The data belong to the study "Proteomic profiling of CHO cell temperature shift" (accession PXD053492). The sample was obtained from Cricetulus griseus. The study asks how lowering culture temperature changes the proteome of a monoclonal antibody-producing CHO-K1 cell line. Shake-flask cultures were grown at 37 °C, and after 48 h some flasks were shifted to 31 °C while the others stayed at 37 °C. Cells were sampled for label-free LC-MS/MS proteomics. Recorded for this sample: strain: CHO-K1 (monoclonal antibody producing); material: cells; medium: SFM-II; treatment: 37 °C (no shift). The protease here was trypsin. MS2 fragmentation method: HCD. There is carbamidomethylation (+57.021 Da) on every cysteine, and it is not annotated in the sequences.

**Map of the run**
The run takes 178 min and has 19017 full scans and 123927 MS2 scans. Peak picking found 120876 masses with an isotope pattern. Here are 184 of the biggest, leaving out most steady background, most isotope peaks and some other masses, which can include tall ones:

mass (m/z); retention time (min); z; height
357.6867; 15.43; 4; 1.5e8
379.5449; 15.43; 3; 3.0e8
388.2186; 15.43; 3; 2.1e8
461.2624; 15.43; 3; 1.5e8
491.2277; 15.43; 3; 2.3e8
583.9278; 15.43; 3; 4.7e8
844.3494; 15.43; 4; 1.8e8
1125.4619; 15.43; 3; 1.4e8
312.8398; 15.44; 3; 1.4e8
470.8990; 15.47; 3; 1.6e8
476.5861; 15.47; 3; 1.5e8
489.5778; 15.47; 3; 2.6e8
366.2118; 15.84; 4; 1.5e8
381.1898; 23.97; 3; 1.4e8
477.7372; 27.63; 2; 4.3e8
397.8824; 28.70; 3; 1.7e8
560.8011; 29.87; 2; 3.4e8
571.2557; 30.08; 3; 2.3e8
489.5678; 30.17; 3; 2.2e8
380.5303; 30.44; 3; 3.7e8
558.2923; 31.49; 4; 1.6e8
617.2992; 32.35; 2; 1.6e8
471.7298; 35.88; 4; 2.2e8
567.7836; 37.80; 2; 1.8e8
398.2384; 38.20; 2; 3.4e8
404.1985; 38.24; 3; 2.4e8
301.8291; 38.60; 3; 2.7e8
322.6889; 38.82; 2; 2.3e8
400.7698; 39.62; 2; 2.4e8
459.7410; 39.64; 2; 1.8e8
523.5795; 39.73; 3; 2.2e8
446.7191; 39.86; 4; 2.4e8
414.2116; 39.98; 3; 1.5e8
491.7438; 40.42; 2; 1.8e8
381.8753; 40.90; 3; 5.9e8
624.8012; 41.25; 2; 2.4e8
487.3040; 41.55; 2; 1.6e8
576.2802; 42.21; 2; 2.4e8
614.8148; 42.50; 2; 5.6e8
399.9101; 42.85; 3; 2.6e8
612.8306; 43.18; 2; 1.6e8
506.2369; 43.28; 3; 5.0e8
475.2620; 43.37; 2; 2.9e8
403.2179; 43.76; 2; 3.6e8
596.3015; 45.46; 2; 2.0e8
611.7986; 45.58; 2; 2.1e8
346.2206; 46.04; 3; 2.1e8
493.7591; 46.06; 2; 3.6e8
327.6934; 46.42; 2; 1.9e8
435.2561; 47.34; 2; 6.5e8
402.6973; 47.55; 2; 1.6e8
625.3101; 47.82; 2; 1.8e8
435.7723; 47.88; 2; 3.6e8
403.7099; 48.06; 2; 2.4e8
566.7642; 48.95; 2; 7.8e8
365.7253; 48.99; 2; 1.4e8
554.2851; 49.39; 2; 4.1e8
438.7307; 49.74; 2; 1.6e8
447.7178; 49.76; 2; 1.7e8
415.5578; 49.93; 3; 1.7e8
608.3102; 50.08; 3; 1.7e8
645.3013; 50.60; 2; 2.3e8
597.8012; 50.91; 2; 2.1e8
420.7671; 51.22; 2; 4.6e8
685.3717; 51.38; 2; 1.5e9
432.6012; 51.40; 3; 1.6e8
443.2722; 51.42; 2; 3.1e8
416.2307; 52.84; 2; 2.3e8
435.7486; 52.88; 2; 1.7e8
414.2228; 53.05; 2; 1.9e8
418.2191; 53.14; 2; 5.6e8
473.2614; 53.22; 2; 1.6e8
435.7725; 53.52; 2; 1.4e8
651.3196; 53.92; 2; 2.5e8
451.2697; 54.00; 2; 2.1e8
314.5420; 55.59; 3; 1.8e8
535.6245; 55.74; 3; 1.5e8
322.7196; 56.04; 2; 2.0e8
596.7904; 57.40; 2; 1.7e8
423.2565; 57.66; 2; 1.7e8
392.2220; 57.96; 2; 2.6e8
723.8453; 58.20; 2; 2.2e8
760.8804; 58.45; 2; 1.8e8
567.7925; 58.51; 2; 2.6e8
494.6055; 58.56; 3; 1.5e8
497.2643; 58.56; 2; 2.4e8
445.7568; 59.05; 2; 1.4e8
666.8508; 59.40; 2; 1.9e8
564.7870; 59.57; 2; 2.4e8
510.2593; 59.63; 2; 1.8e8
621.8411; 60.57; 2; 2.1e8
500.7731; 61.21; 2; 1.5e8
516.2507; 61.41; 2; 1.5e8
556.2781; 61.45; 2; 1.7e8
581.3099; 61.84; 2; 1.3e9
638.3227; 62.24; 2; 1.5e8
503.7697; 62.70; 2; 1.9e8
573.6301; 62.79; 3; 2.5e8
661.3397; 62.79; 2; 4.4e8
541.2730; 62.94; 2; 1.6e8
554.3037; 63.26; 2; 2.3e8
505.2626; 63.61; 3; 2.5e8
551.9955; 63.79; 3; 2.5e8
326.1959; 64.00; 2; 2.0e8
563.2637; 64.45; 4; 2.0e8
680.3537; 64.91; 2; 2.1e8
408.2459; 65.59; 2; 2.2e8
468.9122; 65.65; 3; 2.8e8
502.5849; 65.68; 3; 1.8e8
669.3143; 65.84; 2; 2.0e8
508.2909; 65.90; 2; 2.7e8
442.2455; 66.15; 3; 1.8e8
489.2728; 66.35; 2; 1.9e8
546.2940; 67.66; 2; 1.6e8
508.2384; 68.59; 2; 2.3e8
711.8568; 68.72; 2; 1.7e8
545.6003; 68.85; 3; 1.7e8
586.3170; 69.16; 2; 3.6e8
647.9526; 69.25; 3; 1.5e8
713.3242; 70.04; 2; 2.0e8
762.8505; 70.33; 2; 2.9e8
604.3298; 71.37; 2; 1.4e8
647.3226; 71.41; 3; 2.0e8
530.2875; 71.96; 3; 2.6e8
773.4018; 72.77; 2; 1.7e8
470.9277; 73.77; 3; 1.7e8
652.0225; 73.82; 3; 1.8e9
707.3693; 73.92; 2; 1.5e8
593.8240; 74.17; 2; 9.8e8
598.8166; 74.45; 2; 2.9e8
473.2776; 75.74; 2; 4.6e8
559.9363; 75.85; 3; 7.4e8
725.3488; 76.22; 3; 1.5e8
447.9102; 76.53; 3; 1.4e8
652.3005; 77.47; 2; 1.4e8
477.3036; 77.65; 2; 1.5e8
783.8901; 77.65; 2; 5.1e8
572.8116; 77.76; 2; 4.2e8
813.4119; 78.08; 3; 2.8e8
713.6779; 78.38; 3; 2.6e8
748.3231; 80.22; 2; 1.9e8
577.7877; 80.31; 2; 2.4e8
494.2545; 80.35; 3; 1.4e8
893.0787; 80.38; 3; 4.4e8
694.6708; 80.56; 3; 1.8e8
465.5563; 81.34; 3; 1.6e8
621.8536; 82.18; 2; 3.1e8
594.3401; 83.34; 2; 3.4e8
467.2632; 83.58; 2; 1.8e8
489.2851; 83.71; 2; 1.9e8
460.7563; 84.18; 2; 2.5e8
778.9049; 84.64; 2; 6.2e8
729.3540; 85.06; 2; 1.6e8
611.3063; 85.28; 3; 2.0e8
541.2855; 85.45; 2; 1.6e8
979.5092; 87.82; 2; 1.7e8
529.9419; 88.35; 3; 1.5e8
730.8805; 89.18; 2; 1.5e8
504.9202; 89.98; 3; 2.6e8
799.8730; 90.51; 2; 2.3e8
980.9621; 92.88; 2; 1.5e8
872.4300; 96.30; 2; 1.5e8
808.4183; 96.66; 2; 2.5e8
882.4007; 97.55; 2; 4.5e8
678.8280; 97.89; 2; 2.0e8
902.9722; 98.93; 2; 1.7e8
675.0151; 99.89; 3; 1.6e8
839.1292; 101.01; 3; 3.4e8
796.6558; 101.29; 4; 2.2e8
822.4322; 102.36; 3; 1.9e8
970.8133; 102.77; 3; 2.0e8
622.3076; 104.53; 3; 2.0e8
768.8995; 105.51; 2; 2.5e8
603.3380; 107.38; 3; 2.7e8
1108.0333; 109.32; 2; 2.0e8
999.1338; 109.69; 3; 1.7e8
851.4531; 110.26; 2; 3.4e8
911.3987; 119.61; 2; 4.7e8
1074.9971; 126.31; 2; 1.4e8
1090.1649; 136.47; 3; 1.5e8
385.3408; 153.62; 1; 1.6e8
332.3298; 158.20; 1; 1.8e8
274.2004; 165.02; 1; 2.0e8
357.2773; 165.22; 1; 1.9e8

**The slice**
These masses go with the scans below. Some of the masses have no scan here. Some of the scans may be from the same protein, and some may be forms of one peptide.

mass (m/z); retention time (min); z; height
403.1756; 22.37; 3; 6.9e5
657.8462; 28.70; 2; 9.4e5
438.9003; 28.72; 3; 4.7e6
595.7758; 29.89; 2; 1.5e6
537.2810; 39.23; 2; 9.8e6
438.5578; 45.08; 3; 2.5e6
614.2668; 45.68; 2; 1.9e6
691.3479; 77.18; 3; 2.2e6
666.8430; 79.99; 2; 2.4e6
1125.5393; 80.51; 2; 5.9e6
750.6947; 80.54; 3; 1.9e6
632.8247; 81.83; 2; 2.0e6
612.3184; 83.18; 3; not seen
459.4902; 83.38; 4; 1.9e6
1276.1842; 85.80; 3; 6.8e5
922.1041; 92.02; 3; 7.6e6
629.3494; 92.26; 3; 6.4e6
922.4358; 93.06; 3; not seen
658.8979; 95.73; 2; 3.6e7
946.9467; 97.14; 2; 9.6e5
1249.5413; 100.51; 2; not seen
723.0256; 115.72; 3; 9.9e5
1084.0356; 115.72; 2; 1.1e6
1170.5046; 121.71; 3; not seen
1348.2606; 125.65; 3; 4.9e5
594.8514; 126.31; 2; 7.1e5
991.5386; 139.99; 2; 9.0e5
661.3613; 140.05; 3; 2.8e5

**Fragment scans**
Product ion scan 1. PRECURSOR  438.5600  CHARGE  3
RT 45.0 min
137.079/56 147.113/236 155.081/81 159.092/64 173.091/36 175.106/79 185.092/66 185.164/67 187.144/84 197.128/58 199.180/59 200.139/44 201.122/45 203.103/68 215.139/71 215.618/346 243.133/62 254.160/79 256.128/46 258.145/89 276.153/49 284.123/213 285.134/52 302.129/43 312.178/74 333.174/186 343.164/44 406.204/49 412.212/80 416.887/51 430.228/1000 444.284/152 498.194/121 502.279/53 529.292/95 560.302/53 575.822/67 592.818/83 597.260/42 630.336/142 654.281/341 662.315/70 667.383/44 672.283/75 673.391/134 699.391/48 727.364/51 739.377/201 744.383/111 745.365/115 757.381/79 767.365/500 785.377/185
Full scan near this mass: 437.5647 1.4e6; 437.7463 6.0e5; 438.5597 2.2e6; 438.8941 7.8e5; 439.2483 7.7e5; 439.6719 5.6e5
What each peak is: [(147.113, "y1"), (276.153, "y2"), (333.174, "y3"), (430.228, "y4"), (215.618, "y4^2"), (529.292, "y5"), (699.391, "y7"), (592.818, "y11^2"), (672.283, "b6"), (785.377, "b7"), (258.145, "y2-H2O"), (412.212, "y4-H2O"), (498.194, "b4-H2O"), (597.260, "b5-H2O"), (654.281, "b6-H2O"), (767.365, "b7-H2O"), (757.381, "a7"), (155.081, "internal PG"), (197.128, "internal VP"), (284.123, "internal PGE")]
Possible peptides:
- EDDRVGLVPGEK 0.99
Protein: Cation-independent mannose-6-phosphate receptor (Igf2r, A0A8C2MX50)

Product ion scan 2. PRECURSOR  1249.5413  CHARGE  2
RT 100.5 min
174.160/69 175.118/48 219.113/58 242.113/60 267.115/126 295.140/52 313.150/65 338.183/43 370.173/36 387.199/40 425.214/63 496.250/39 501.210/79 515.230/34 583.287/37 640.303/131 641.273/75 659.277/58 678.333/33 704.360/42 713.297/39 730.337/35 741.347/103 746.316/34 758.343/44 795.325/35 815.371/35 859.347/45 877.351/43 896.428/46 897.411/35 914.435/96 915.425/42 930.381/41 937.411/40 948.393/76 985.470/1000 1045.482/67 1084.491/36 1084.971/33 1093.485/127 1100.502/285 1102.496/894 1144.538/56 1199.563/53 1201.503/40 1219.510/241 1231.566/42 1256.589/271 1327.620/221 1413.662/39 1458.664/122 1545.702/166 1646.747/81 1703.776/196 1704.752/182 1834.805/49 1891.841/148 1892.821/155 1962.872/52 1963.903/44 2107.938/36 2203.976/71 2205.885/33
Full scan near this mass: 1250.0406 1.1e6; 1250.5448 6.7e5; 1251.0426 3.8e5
What each peak is: [(175.118, "y1"), (338.183, "y2"), (496.250, "y4"), (583.287, "y5"), (640.303, "y6"), (741.347, "y7"), (985.470, "y9"), (1100.502, "y10"), (1199.563, "y11"), (1256.589, "y12"), (1327.620, "y13"), (1458.664, "y14"), (1545.702, "y15"), (1646.747, "y16"), (1703.776, "y17"), (1834.805, "y18"), (1891.841, "y19"), (1962.872, "y20"), (2203.976, "y23"), (1102.496, "y23^2"), (795.325, "b8"), (815.371, "y16-NH3^2"), (937.411, "y19-H2O^2"), (1093.485, "y23-H2O^2"), (267.115, "a2"), (242.113, "internal PGS"), (313.150, "internal PGSA"), (370.173, "internal PGSAG"), (501.210, "internal PGSAGM")]
Possible peptides:
- YMPGSAGMGTSMAGVDPFTGSSAYR 0.99
Protein: Phospholipase A-2-activating protein (Plaa, G3HH63)

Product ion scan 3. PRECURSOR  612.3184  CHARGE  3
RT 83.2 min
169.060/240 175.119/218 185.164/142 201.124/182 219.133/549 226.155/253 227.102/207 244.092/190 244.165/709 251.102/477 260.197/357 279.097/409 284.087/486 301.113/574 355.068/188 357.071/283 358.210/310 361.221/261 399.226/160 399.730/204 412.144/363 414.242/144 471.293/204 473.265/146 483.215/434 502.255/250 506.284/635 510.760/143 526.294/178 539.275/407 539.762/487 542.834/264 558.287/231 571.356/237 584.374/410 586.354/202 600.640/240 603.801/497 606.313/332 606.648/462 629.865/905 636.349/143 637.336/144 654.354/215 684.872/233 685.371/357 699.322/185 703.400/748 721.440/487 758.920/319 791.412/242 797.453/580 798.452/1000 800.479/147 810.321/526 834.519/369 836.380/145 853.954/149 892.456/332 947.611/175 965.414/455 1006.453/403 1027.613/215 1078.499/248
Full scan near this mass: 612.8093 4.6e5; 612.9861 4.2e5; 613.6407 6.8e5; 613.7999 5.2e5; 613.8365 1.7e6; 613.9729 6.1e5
What each peak is: [(244.165, "y2"), (358.210, "y3"), (471.293, "y4"), (584.374, "y5"), (721.440, "y6"), (361.221, "y6^2"), (834.519, "y7"), (947.611, "y8"), (542.834, "y9^2"), (586.354, "y10^2"), (629.865, "y11^2"), (703.400, "y12^2"), (226.155, "y2-H2O"), (758.920, "y13-NH3^2"), (169.060, "b2-H2O"), (284.087, "b3-H2O"), (412.144, "b4-H2O"), (606.313, "prec-H2O^3"), (606.648, "prec-NH3^3"), (301.113, "internal GDQ")]
Possible peptides:
- EGDQFSSHLIHLLNPK 0.99
Protein: Phospholipase A-2-activating protein (Plaa, G3HH63)

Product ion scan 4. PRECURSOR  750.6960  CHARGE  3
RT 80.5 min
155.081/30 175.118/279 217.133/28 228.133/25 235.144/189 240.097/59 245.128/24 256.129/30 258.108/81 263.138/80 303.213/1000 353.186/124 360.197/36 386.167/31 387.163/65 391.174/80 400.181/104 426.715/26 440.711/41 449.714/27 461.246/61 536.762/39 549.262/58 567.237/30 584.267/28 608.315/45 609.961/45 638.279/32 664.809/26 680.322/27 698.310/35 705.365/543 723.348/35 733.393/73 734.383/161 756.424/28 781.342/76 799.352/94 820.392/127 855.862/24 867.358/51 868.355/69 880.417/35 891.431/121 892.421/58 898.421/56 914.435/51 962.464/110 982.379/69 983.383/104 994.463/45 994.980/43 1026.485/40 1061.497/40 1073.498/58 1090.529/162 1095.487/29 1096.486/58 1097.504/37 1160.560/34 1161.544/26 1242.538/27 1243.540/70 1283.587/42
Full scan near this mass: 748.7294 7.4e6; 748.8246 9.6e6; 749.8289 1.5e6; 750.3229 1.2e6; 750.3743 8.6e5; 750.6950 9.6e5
What each peak is: [(175.118, "y1"), (461.246, "y5"), (608.315, "y6"), (705.365, "y7"), (353.186, "y7^2"), (820.392, "y8"), (891.431, "y9"), (962.464, "y10"), (1090.529, "y11"), (263.138, "b2"), (1061.497, "b11"), (1160.560, "b12"), (1073.498, "y11-NH3"), (536.762, "y11-H2O^2"), (245.128, "b2-H2O"), (235.144, "a2"), (256.129, "internal PGT"), (258.108, "internal AAD"), (386.167, "internal QAAD"), (400.181, "internal PSNT")]
Possible peptides:
- YVPGTSGPSNTVQAADPFTGAGR 0.99
Protein: Phospholipase A-2-activating protein (Plaa, G3HH63)

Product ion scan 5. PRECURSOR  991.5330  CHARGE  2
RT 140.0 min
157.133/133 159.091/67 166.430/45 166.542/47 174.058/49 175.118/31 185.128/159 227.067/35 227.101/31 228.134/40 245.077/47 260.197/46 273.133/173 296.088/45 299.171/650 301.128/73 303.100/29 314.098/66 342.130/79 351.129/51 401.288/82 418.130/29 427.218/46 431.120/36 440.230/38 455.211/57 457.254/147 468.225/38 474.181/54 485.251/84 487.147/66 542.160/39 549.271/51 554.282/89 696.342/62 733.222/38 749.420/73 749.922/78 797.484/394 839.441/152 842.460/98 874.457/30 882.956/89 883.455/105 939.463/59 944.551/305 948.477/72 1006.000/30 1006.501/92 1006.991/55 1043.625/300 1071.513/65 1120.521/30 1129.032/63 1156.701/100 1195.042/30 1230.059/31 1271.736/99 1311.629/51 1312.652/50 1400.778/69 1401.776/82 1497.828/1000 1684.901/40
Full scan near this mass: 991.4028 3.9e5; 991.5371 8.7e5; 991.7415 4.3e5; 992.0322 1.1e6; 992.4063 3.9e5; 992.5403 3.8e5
What each peak is: [(175.118, "y1"), (401.288, "y3"), (797.484, "y7"), (944.551, "y8"), (1043.625, "y9"), (1156.701, "y10"), (1271.736, "y11"), (1400.778, "y12"), (1497.828, "y13"), (749.420, "y13^2"), (842.460, "y14^2"), (185.128, "b2"), (299.171, "b3"), (485.251, "b4"), (939.463, "b8"), (468.225, "b4-NH3"), (157.133, "a2"), (457.254, "a4"), (227.067, "internal ED-H2O"), (227.101, "internal PE"), (228.134, "internal IN"), (245.077, "internal ED"), (273.133, "internal NW-CO"), (301.128, "internal NW"), (342.130, "internal PED"), (455.211, "internal PEDI"), (554.282, "internal PEDIV"), (159.091, "immonium W"), (749.922, "y13^2 13C"), (1401.776, "y12 13C")]
Possible peptides:
- AINWPEDIVFPALDILR 0.99
Protein: Phospholipase A-2-activating protein (Plaa, G3HH63)

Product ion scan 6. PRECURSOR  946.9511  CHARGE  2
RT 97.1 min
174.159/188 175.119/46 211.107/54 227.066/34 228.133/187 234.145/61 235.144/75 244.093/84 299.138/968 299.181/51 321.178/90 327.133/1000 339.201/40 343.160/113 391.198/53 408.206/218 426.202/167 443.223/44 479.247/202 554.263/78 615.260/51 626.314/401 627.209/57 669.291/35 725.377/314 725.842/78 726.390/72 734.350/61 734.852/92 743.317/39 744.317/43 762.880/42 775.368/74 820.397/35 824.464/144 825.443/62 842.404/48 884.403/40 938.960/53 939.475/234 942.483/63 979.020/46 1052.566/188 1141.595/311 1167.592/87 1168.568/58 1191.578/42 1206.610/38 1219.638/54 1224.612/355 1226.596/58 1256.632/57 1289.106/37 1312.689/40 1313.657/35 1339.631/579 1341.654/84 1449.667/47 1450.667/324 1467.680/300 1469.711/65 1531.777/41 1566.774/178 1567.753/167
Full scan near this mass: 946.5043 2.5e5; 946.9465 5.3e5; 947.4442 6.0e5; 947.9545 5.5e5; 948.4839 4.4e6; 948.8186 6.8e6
What each peak is: [(234.145, "y2"), (321.178, "y3"), (408.206, "y4"), (479.247, "y5"), (626.314, "y6"), (725.377, "y7"), (824.464, "y8"), (939.475, "y9"), (1052.566, "y10"), (1167.592, "y11"), (1224.612, "y12"), (1339.631, "y13"), (1467.680, "y14"), (734.350, "y14^2"), (1566.774, "y15"), (327.133, "b2"), (426.202, "b3"), (554.263, "b4"), (669.291, "b5"), (1206.610, "y12-H2O"), (1449.667, "y14-H2O"), (1450.667, "y14-NH3"), (725.842, "y14-NH3^2"), (775.368, "y15-NH3^2"), (299.138, "a2"), (228.133, "internal VQ"), (244.093, "internal QD"), (343.160, "internal VQD"), (391.198, "internal YVQ"), (734.852, "y14^2 13C")]
Possible peptides:
- YYVQDGDLDVVFASSSK 0.99
Protein: Cation-independent mannose-6-phosphate receptor (Igf2r, A0A8C2MX50)

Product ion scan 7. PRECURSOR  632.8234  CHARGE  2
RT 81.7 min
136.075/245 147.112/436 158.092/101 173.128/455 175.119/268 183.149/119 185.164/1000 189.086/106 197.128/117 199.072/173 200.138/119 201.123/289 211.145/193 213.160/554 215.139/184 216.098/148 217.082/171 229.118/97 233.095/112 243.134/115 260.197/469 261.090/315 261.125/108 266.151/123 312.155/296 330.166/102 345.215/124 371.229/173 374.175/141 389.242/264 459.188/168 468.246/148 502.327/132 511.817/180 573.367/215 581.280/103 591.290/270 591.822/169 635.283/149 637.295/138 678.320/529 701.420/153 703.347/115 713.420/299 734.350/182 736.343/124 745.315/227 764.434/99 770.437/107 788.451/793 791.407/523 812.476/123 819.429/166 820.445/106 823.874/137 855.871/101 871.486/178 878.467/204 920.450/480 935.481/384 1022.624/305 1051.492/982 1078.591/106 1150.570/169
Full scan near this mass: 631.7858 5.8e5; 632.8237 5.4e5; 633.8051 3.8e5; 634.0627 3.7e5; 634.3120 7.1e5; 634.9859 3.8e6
What each peak is: [(147.112, "y1"), (260.197, "y2"), (389.242, "y3"), (502.327, "y4"), (573.367, "y5"), (701.420, "y6"), (788.451, "y7"), (935.481, "y8"), (468.246, "y8^2"), (217.082, "b2"), (330.166, "b3"), (371.229, "y3-H2O"), (770.437, "y7-H2O"), (871.486, "y8-CH4SO"), (199.072, "b2-H2O"), (312.155, "b3-H2O"), (459.188, "b4-H2O"), (745.315, "b7-H2O"), (189.086, "a2")]
Possible peptides:
- ESLM(+15.99)SQAIELK 0.99
Protein: Phospholipase A-2-activating protein (Plaa, G3HH63)
Probably co-isolated: LVMELSGEMVR/2 at m/z 632.32, with y1 175.119, b2 213.160, y5 591.290, y6 678.320, y7 791.407, y8 920.450, y9 1051.492

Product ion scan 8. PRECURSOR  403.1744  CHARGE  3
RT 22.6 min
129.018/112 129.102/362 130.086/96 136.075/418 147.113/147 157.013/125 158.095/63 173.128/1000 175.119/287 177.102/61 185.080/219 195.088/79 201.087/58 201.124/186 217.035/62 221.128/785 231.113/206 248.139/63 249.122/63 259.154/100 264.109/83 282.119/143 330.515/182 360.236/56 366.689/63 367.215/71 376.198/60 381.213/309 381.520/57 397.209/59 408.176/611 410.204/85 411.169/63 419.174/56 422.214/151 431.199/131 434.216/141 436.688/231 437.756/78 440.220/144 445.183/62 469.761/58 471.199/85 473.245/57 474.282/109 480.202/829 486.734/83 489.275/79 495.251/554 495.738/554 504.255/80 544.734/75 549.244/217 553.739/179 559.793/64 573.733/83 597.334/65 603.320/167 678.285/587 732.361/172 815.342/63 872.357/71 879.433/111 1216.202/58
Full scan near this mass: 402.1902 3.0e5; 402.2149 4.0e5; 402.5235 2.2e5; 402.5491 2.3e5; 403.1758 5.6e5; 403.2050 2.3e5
What each peak is: [(175.119, "y1"), (434.216, "y3"), (549.244, "y4"), (678.285, "y5"), (815.342, "y6"), (408.176, "y6^2"), (872.357, "y7"), (436.688, "y7^2"), (480.202, "y8^2"), (553.739, "y9^2"), (249.122, "b2"), (158.095, "y1-NH3"), (471.199, "y8-H2O^2"), (544.734, "y9-H2O^2"), (231.113, "b2-H2O"), (221.128, "a2"), (264.109, "internal SGH-H2O"), (282.119, "internal SGH")]
Possible peptides:
- TFSGHEDCVR 0.99
Protein: Phospholipase A-2-activating protein (Plaa, G3HH63)

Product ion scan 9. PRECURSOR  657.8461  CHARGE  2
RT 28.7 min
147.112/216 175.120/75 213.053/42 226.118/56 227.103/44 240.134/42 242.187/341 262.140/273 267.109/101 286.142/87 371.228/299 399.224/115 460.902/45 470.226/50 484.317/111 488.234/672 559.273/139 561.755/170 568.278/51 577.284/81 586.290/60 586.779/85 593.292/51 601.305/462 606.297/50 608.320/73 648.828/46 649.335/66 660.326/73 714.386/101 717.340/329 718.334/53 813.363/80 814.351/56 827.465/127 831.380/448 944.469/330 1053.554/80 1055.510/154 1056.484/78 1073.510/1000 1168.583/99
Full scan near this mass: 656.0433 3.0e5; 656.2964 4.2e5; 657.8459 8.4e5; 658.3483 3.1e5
What each peak is: [(147.112, "y1"), (262.140, "y2"), (488.234, "y4"), (559.273, "y5"), (660.326, "y6"), (717.340, "y7"), (831.380, "y8"), (944.469, "y9"), (1073.510, "y10"), (601.305, "y11^2"), (242.187, "b2"), (371.228, "b3"), (484.317, "b4"), (827.465, "b8"), (1053.554, "b10"), (1168.583, "b11"), (470.226, "y4-H2O"), (813.363, "y8-H2O"), (814.351, "y8-NH3"), (1055.510, "y10-H2O"), (1056.484, "y10-NH3"), (649.335, "prec-NH3^2"), (227.103, "internal PE")]
Possible peptides:
- LKELNGTAPEDK 0.99
Protein: Phospholipase A-2-activating protein (Plaa, G3HH63)

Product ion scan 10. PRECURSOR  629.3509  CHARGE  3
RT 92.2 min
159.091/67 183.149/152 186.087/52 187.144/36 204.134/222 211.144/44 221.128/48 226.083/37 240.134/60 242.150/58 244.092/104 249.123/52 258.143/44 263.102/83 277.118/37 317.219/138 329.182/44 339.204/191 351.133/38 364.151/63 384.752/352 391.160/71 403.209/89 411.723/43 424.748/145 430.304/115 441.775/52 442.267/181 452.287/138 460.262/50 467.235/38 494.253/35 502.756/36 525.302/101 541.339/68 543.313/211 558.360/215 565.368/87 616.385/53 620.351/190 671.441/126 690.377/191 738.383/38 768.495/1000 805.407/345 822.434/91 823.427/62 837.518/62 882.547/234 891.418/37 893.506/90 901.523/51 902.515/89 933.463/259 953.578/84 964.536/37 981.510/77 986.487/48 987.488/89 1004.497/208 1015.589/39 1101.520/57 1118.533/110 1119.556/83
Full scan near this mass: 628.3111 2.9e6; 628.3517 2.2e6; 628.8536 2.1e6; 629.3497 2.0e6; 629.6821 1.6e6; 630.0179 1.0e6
What each peak is: [(204.134, "y2"), (317.219, "y3"), (430.304, "y4"), (558.360, "y5"), (671.441, "y6"), (768.495, "y7"), (384.752, "y7^2"), (882.547, "y8"), (441.775, "y8^2"), (953.578, "y9"), (258.143, "b2"), (329.182, "b3"), (442.267, "b4"), (543.313, "b5"), (690.377, "b6"), (805.407, "b7"), (403.209, "b7^2"), (933.463, "b8"), (467.235, "b8^2"), (1004.497, "b9"), (502.756, "b9^2"), (1118.533, "b10"), (541.339, "y5-NH3"), (240.134, "b2-H2O"), (525.302, "b5-H2O"), (986.487, "b9-H2O"), (987.488, "b9-NH3"), (1101.520, "b10-NH3"), (183.149, "internal PI-CO"), (186.087, "internal AN"), (211.144, "internal PI"), (221.128, "internal TF-CO"), (242.150, "internal IQ"), (244.092, "internal DQ"), (249.123, "internal TF"), (263.102, "internal FD"), (339.204, "internal PIQ"), (364.151, "internal TFD"), (391.160, "internal FDQ"), (452.287, "internal PIQI"), (565.368, "internal PIQIL")]
Possible peptides:
- KEALTFDQANPIQILGK 0.99
Protein: Phospholipase A-2-activating protein (Plaa, G3HH63)

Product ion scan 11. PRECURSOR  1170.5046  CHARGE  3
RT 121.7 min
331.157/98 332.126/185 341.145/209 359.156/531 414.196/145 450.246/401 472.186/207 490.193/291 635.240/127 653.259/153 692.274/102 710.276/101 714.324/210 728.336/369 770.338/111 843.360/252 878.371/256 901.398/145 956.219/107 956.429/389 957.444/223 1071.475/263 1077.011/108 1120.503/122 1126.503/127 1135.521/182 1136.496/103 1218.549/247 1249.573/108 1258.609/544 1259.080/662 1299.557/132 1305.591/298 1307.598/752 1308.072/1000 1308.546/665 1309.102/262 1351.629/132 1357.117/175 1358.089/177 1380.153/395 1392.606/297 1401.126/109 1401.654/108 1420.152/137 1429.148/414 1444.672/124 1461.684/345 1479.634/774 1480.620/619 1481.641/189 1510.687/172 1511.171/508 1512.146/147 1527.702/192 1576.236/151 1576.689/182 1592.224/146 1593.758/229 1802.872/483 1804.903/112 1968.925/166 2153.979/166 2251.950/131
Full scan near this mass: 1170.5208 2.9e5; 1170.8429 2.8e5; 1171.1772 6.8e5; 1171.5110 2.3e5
What each peak is: [(450.246, "y3"), (728.336, "y5"), (843.360, "y6"), (956.429, "y7"), (1071.475, "y8"), (1218.549, "y9"), (1305.591, "y10"), (1392.606, "y11"), (1479.634, "y12"), (1802.872, "y15"), (2153.979, "y18"), (1307.598, "y22^2"), (1357.117, "y23^2"), (1429.148, "y25^2"), (1510.687, "y26^2"), (359.156, "b4"), (490.193, "b5"), (653.259, "b6"), (710.276, "b7"), (1968.925, "y17-H2O"), (1077.011, "y19-H3PO4^2"), (1258.609, "y22-H3PO4^2"), (1351.629, "y24-H3PO4^2"), (1380.153, "y25-H3PO4^2"), (1420.152, "y25-H2O^2"), (1461.684, "y26-H3PO4^2"), (341.145, "b4-H2O"), (472.186, "b5-H2O"), (635.240, "b6-H2O"), (692.274, "b7-H2O"), (878.371, "b9-H2O"), (1481.641, "b28-H3PO4^2"), (332.126, "internal AEM")]
Possible peptides:
- SAAEMYGSVPEHPS(+79.97)PSPLLSSSFDLDYDFQR 0.50
- SAAEMYGSVPEHPSPS(+79.97)PLLSSSFDLDYDFQR 0.45
Localization is not certain.
Protein: Heterogeneous nuclear ribonucleoprotein C (Hnrnpc, A0A061IJX8)

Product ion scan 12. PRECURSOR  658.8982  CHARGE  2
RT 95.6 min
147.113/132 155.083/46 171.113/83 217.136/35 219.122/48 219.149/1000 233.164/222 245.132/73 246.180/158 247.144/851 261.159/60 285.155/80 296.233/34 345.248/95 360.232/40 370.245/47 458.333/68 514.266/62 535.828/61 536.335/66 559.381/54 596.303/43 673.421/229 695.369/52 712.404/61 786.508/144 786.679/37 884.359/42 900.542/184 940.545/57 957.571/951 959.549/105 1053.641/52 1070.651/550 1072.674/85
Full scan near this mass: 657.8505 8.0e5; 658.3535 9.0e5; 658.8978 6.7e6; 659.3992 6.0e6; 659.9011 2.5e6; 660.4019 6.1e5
What each peak is: [(147.113, "y1"), (246.180, "y2"), (345.248, "y3"), (458.333, "y4"), (559.381, "y5"), (673.421, "y6"), (786.508, "y7"), (900.542, "y8"), (957.571, "y9"), (1070.651, "y10"), (535.828, "y10^2"), (247.144, "b2"), (360.232, "b3"), (940.545, "y9-NH3"), (1053.641, "y10-NH3"), (514.266, "b5-NH3"), (219.149, "a2"), (171.113, "internal IG"), (233.164, "internal FI-CO"), (261.159, "internal FI"), (285.155, "internal IGN")]
Possible peptides:
- VFIGNLNTLVVK 0.99
Protein: Heterogeneous nuclear ribonucleoprotein C (Hnrnpc, A0A061IJX8)

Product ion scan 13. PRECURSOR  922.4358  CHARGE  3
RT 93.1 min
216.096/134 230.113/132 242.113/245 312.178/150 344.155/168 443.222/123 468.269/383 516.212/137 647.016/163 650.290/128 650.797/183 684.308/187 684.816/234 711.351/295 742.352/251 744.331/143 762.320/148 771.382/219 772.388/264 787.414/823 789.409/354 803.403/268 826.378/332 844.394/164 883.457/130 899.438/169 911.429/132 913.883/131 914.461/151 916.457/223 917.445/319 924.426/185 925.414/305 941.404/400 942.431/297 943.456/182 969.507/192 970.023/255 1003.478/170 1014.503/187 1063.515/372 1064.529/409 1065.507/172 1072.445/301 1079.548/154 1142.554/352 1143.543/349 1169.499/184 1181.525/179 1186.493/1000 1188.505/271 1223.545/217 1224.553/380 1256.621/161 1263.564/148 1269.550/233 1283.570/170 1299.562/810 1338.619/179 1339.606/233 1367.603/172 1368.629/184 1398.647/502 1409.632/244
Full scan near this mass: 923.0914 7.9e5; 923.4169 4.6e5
What each peak is: [(787.414, "y7"), (916.457, "y8"), (1063.515, "y9"), (1223.545, "y10"), (844.394, "b7"), (943.456, "b8"), (1014.503, "b9"), (1143.543, "b10"), (1256.621, "b11"), (925.414, "b16^2"), (899.438, "y8-NH3"), (1003.478, "y18-NH3^2"), (1338.619, "y23-H2O^2"), (826.378, "b7-H2O")]
Possible peptides:
- AYHEQ(+0.98)LTVAEITNACFEPANQMVK 0.60
Protein: Tubulin alpha-1C chain (TUBA1C, P68365), if the peptide is right

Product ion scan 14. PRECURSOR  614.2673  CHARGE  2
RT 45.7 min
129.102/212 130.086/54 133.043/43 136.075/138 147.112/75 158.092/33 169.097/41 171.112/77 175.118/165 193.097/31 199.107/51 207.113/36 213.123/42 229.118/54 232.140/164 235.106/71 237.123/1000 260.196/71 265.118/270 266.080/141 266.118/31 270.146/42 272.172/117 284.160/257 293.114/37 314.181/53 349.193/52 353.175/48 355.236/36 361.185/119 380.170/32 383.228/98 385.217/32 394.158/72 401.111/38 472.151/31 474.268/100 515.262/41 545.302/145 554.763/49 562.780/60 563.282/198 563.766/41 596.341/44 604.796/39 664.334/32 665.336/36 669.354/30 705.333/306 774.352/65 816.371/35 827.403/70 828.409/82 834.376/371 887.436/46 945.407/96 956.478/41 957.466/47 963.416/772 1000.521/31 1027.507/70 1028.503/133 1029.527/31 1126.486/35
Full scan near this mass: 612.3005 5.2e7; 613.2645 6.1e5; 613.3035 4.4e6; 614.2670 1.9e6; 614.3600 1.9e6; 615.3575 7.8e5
What each peak is: [(175.118, "y1"), (232.140, "y2"), (361.185, "y3"), (474.268, "y4"), (545.302, "y5"), (705.333, "y6"), (353.175, "y6^2"), (834.376, "y7"), (963.416, "y8"), (1126.486, "y9"), (265.118, "b2"), (394.158, "b3"), (158.092, "y1-NH3"), (816.371, "y7-H2O"), (945.407, "y8-H2O"), (237.123, "a2"), (293.114, "internal YE"), (133.043, "immonium C(cam)"), (136.075, "immonium Y")]
Possible peptides:
- TYEECALEGR 0.99
Protein: Cation-independent mannose-6-phosphate receptor (Igf2r, A0A8C2MX50)

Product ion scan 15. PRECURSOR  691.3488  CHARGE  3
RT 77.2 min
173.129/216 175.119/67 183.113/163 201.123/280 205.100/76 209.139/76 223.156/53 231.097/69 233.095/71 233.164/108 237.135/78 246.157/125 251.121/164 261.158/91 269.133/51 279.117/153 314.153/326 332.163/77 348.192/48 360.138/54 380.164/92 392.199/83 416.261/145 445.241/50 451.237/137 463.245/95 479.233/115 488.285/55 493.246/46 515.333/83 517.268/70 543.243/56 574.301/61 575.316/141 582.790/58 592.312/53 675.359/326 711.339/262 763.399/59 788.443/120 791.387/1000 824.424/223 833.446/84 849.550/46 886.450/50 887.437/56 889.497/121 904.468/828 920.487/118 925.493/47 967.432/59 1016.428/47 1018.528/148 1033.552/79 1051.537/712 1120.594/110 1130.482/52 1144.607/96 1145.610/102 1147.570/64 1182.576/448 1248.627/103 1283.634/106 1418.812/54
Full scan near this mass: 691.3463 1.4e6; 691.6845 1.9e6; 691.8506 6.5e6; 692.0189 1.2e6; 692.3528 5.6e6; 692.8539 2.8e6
What each peak is: [(175.119, "y1"), (246.157, "y2"), (416.261, "y4"), (515.333, "y5"), (675.359, "y6"), (788.443, "y7"), (889.497, "y8"), (445.241, "y8^2"), (1018.528, "y9"), (1147.570, "y10"), (574.301, "y10^2"), (1248.627, "y11"), (543.243, "b5"), (711.339, "b7"), (824.424, "b8"), (463.245, "b9^2"), (360.138, "internal TEE")]
Possible peptides:
- ARGEEPAITEETLCVGLAR 0.99
Protein: diphthine methyl ester synthase (LOC100755934, A0A9J7J6E4)
Probably co-isolated: VTMFLTDSNNIK/2 at m/z 691.85, with b2 201.123, b3 332.163, b4 479.233, y4 488.285, y5 575.316, b5 592.312, y7 791.387, y8 904.468, y9 1051.537, y10 1182.576, y11 1283.634

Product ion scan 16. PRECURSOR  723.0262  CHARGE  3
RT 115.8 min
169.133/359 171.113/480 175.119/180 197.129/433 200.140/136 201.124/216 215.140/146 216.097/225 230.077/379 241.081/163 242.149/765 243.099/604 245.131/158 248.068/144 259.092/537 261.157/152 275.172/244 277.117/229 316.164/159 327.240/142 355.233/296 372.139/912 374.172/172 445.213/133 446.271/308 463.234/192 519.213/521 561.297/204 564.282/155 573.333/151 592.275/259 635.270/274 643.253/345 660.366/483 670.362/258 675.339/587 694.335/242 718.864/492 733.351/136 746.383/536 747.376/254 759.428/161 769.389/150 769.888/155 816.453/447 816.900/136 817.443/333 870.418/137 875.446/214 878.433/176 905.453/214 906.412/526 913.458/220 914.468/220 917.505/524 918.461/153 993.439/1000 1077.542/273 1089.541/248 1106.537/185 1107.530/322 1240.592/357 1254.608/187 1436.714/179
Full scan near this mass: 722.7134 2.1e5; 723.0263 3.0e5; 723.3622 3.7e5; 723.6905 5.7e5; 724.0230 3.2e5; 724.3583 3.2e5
What each peak is: [(175.119, "y1"), (446.271, "y4"), (561.297, "y5"), (675.339, "y6"), (746.383, "y7"), (906.412, "y8"), (993.439, "y9"), (1106.537, "y10"), (171.113, "b2"), (242.149, "b3"), (355.233, "b4"), (914.468, "b9"), (733.351, "y13-H2O^2"), (327.240, "a4")]
Possible peptides:
- GLAILSETEFLSCANDASIR 0.99
Protein: Phospholipase A-2-activating protein (Plaa, G3HH63)

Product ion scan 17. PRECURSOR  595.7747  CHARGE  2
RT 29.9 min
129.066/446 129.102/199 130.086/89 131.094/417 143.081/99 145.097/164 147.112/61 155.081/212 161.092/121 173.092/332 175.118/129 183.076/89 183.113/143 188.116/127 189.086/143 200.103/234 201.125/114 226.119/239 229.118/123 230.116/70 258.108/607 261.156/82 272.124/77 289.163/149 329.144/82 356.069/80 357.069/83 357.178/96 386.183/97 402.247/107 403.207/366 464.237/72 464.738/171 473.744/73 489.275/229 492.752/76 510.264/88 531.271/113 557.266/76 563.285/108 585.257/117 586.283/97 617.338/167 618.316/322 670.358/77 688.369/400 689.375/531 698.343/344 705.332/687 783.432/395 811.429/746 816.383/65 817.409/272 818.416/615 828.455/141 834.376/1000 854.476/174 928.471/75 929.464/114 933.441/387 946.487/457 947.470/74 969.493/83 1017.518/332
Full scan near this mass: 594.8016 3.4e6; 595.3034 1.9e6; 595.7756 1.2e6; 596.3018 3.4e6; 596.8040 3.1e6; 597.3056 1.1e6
What each peak is: [(175.118, "y1"), (403.207, "y3"), (531.271, "y4"), (705.332, "y6"), (834.376, "y7"), (933.441, "y8"), (129.066, "b2"), (258.108, "b3"), (357.178, "b4"), (386.183, "y3-NH3"), (230.116, "a3")]
Possible peptides:
- GAEVESSQPMR 0.99
Protein: Cation-independent mannose-6-phosphate receptor (Igf2r, A0A8C2MX50)
Probably co-isolated: ATAQEAQSLGGR/2 at m/z 594.80, with b2 173.092, y3 289.163, y4 402.247, y5 489.275, y6 617.338, y7 688.369, y8 817.409

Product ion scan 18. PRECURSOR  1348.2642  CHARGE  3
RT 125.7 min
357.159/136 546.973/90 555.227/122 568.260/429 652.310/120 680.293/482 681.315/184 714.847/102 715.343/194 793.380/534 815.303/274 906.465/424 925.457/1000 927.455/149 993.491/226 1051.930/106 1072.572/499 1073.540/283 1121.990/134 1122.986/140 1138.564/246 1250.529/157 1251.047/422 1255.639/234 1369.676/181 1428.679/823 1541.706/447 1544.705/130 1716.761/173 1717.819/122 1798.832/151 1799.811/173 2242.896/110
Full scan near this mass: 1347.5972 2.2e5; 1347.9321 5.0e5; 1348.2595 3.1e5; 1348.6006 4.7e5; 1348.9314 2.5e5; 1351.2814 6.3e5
What each peak is: [(568.260, "y4"), (925.457, "y7"), (1428.679, "y11"), (714.847, "y11^2"), (1121.990, "y19^2"), (1250.529, "y21^2"), (680.293, "b6"), (793.380, "b7"), (906.465, "b8"), (993.491, "b9"), (1255.639, "b11"), (1369.676, "b12"), (1541.706, "b14"), (1798.832, "b16"), (1138.564, "b10-H2O"), (357.159, "internal PCV"), (715.343, "y11^2 13C")]
Possible peptides:
- HQDEAVILSYVNGDPCPAETEDGDPCVFPFIYEEK isolated at M+2 0.90
Protein: Cation-independent mannose-6-phosphate receptor (Igf2r, A0A8C2MX50)

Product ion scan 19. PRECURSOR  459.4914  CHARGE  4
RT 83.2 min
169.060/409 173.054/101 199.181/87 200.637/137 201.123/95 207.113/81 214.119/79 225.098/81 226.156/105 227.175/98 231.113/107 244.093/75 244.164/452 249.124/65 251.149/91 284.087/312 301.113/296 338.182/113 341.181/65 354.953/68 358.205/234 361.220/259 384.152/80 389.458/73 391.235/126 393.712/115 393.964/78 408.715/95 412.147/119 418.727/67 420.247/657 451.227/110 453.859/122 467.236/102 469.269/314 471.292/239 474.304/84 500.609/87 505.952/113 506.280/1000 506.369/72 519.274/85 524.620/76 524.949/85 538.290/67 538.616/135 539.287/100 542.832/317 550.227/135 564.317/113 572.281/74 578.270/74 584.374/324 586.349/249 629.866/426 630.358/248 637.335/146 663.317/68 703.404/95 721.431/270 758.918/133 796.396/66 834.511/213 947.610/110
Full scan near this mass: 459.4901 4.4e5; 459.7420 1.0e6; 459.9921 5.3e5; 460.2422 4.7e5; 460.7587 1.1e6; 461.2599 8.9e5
Same neutral mass as scan 3, at another charge and at about the same time. The peaks in common include scan 3's y6, y6^2, y7, y8, y9^2, y10^2, y11^2 and y12^2.
What each peak is: [(244.164, "y2"), (358.205, "y3"), (471.292, "y4"), (584.374, "y5"), (721.431, "y6"), (361.220, "y6^2"), (834.511, "y7"), (947.610, "y8"), (474.304, "y8^2"), (542.832, "y9^2"), (586.349, "y10^2"), (391.235, "y10^3"), (629.866, "y11^2"), (420.247, "y11^3"), (703.404, "y12^2"), (469.269, "y12^3"), (796.396, "b14^2"), (226.156, "y2-H2O"), (341.181, "y3-NH3"), (758.918, "y13-NH3^2"), (169.060, "b2-H2O"), (284.087, "b3-H2O"), (412.147, "b4-H2O"), (173.054, "internal GD"), (199.181, "internal LI-CO"), (225.098, "internal SH"), (227.175, "internal LI"), (244.093, "internal DQ"), (251.149, "internal HL"), (301.113, "internal GDQ"), (338.182, "internal SHL")]
Possible peptides:
- EGDQFSSHLIHLLNPK 0.99
Protein: Phospholipase A-2-activating protein (Plaa, G3HH63)

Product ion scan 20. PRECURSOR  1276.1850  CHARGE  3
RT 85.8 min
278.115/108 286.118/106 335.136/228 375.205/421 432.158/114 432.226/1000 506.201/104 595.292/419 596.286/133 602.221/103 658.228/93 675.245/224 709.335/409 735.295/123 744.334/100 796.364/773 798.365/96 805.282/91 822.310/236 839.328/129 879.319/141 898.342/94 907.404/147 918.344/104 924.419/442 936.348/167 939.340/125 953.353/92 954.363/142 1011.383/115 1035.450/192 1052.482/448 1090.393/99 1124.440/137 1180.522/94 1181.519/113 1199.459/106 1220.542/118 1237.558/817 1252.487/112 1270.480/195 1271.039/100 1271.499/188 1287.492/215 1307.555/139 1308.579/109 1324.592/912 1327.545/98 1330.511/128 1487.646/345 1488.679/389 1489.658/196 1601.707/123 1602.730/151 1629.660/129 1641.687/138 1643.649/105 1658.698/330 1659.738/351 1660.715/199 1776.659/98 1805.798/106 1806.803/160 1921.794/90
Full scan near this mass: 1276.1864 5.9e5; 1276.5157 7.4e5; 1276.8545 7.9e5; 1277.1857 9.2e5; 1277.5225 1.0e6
What each peak is: nothing assigned
Possible peptides: no peptide assigned

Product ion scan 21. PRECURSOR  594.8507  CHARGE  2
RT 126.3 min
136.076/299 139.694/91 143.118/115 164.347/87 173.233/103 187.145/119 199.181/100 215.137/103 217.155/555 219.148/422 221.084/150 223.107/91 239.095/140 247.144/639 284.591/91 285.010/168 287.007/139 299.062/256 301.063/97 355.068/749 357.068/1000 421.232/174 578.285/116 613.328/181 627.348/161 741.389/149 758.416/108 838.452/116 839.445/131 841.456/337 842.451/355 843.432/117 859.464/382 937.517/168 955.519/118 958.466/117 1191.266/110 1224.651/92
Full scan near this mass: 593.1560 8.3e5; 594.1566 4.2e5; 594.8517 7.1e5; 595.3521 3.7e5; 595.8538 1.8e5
What each peak is: [(217.155, "y2"), (247.144, "b2"), (758.416, "b7"), (859.464, "b8"), (627.348, "b6-NH3"), (741.389, "b7-NH3"), (841.456, "b8-H2O"), (842.451, "b8-NH3"), (955.519, "b9-NH3"), (219.148, "a2")]
Possible peptides:
- VFIGNLNTLVV 0.85
Protein: Heterogeneous nuclear ribonucleoprotein C (Hnrnpc, A0A061IJX8)

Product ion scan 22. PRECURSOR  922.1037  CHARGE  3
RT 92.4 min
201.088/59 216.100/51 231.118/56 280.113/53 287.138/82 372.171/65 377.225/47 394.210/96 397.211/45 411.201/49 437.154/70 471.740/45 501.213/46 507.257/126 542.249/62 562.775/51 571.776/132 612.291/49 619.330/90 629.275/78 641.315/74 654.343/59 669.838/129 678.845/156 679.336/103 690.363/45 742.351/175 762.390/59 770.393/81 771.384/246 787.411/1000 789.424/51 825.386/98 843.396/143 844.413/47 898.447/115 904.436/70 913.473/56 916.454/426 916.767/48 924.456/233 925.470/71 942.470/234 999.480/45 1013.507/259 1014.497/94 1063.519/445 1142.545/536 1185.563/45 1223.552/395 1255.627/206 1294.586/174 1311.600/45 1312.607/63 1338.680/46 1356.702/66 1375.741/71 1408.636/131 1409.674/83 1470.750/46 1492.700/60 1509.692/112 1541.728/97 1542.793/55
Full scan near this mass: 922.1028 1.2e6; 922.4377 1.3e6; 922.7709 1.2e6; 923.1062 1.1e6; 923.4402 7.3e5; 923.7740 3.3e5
What each peak is: [(377.225, "y3"), (619.330, "y5"), (690.363, "y6"), (787.411, "y7"), (394.210, "y7^2"), (916.454, "y8"), (1063.519, "y9"), (1223.552, "y10"), (612.291, "y10^2"), (1294.586, "y11"), (1408.636, "y12"), (1509.692, "y13"), (372.171, "b3"), (501.213, "b4"), (629.275, "b5"), (742.351, "b6"), (843.396, "b7"), (942.470, "b8"), (471.740, "b8^2"), (1013.507, "b9"), (507.257, "b9^2"), (1142.545, "b10"), (571.776, "b10^2"), (1255.627, "b11"), (1356.702, "b12"), (678.845, "b12^2"), (1470.750, "b13"), (771.384, "b14^2"), (770.393, "y7-NH3"), (898.447, "y8-H2O"), (825.386, "b7-H2O"), (924.456, "b8-H2O"), (562.775, "b10-H2O^2"), (1338.680, "b12-H2O"), (669.838, "b12-H2O^2"), (762.390, "b14-H2O^2"), (1185.563, "b21-H2O^2"), (201.088, "internal AE"), (216.100, "internal TN"), (231.118, "internal MV"), (287.138, "internal TNA"), (411.201, "internal PANQ")]
Possible peptides:
- AYHEQLTVAEITNACFEPANQMVK 0.99
Protein: Tubulin alpha-1C chain (TUBA1C, P68365)

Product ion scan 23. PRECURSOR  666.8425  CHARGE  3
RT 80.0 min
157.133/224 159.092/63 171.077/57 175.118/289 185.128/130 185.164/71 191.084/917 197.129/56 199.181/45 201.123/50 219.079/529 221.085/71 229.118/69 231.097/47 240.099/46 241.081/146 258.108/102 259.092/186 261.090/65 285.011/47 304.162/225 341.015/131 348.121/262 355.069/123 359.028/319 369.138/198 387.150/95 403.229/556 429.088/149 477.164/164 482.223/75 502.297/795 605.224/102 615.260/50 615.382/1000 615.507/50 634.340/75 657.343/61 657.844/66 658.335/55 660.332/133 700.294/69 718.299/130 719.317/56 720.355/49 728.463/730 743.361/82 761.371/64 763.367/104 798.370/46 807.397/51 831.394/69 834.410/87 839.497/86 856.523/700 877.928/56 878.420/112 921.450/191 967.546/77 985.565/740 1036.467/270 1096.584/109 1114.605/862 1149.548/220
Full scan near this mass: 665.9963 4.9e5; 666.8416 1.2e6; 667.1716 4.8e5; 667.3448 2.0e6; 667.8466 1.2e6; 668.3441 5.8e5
What each peak is: nothing assigned
Possible peptides: not identified
A peptide near this m/z would explain some peaks: SMEEQLLVVER/2 at m/z 666.84, with y1 175.118, b2 219.079, y2 304.162, b3 348.121, y3 403.229, b4 477.164, y4 502.297, b5 605.224, y5 615.382, y6 728.463, b7 831.394, y7 856.523, y8 985.565, y9 1114.605

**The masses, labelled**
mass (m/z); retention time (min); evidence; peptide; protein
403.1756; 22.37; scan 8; TFSGHEDCVR; Plaa
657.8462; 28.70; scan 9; LKELNGTAPEDK; Plaa
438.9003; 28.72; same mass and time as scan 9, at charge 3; LKELNGTAPEDK; Plaa
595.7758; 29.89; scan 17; GAEVESSQPMR; Igf2r
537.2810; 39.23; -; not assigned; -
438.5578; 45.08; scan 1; EDDRVGLVPGEK; Igf2r
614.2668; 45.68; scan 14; TYEECALEGR; Igf2r
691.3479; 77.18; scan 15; ARGEEPAITEETLCVGLAR; diphthine methyl ester synthase (A0A9J7J6E4)
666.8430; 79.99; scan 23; not assigned; -
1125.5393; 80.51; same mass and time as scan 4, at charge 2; YVPGTSGPSNTVQAADPFTGAGR; Plaa
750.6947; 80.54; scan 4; YVPGTSGPSNTVQAADPFTGAGR; Plaa
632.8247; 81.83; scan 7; ESLM(+15.99)SQAIELK; Plaa
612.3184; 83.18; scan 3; EGDQFSSHLIHLLNPK; Plaa
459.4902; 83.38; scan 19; EGDQFSSHLIHLLNPK; Plaa
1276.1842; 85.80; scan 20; not assigned; -
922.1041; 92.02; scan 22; AYHEQLTVAEITNACFEPANQMVK; TUBA1C
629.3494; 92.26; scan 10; KEALTFDQANPIQILGK; Plaa
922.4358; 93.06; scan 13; AYHEQ(+0.98)LTVAEITNACFEPANQMVK (uncertain); TUBA1C, if the peptide is right
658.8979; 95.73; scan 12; VFIGNLNTLVVK; Hnrnpc
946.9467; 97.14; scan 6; YYVQDGDLDVVFASSSK; Igf2r
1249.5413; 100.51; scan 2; YMPGSAGMGTSMAGVDPFTGSSAYR; Plaa
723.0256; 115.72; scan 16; GLAILSETEFLSCANDASIR; Plaa
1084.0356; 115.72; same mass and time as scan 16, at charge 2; GLAILSETEFLSCANDASIR; Plaa
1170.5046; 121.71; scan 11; SAAEMYGSVPEHPS(+79.97)PSPLLSSSFDLDYDFQR (site uncertain); Hnrnpc
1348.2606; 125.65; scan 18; HQDEAVILSYVNGDPCPAETEDGDPCVFPFIYEEK isolated at M+2; Igf2r
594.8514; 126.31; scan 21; VFIGNLNTLVV; Hnrnpc
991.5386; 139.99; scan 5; AINWPEDIVFPALDILR; Plaa
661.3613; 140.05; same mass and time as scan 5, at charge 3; AINWPEDIVFPALDILR; Plaa

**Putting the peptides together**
- Scans 1, 6, 14, 17 and 18: 5 peptides of Cation-independent mannose-6-phosphate receptor (Igf2r, A0A8C2MX50). These scans cover residues 1879-1923, 2216-2232, 2426-2436 and 2447-2458 of its 2491 residues.
- Scans 2, 3, 4, 5, 7, 8, 9, 10, 16 and 19: 9 peptides of Phospholipase A-2-activating protein (Plaa, G3HH63). These scans cover residues 186-215, 477-524, 538-566, 602-618, 635-650 and 681-691 of its 795 residues.
- Scans 11, 12 and 21: 3 peptides of Heterogeneous nuclear ribonucleoprotein C (Hnrnpc, A0A061IJX8). These scans cover residues 18-29 and 100-130 of its 314 residues.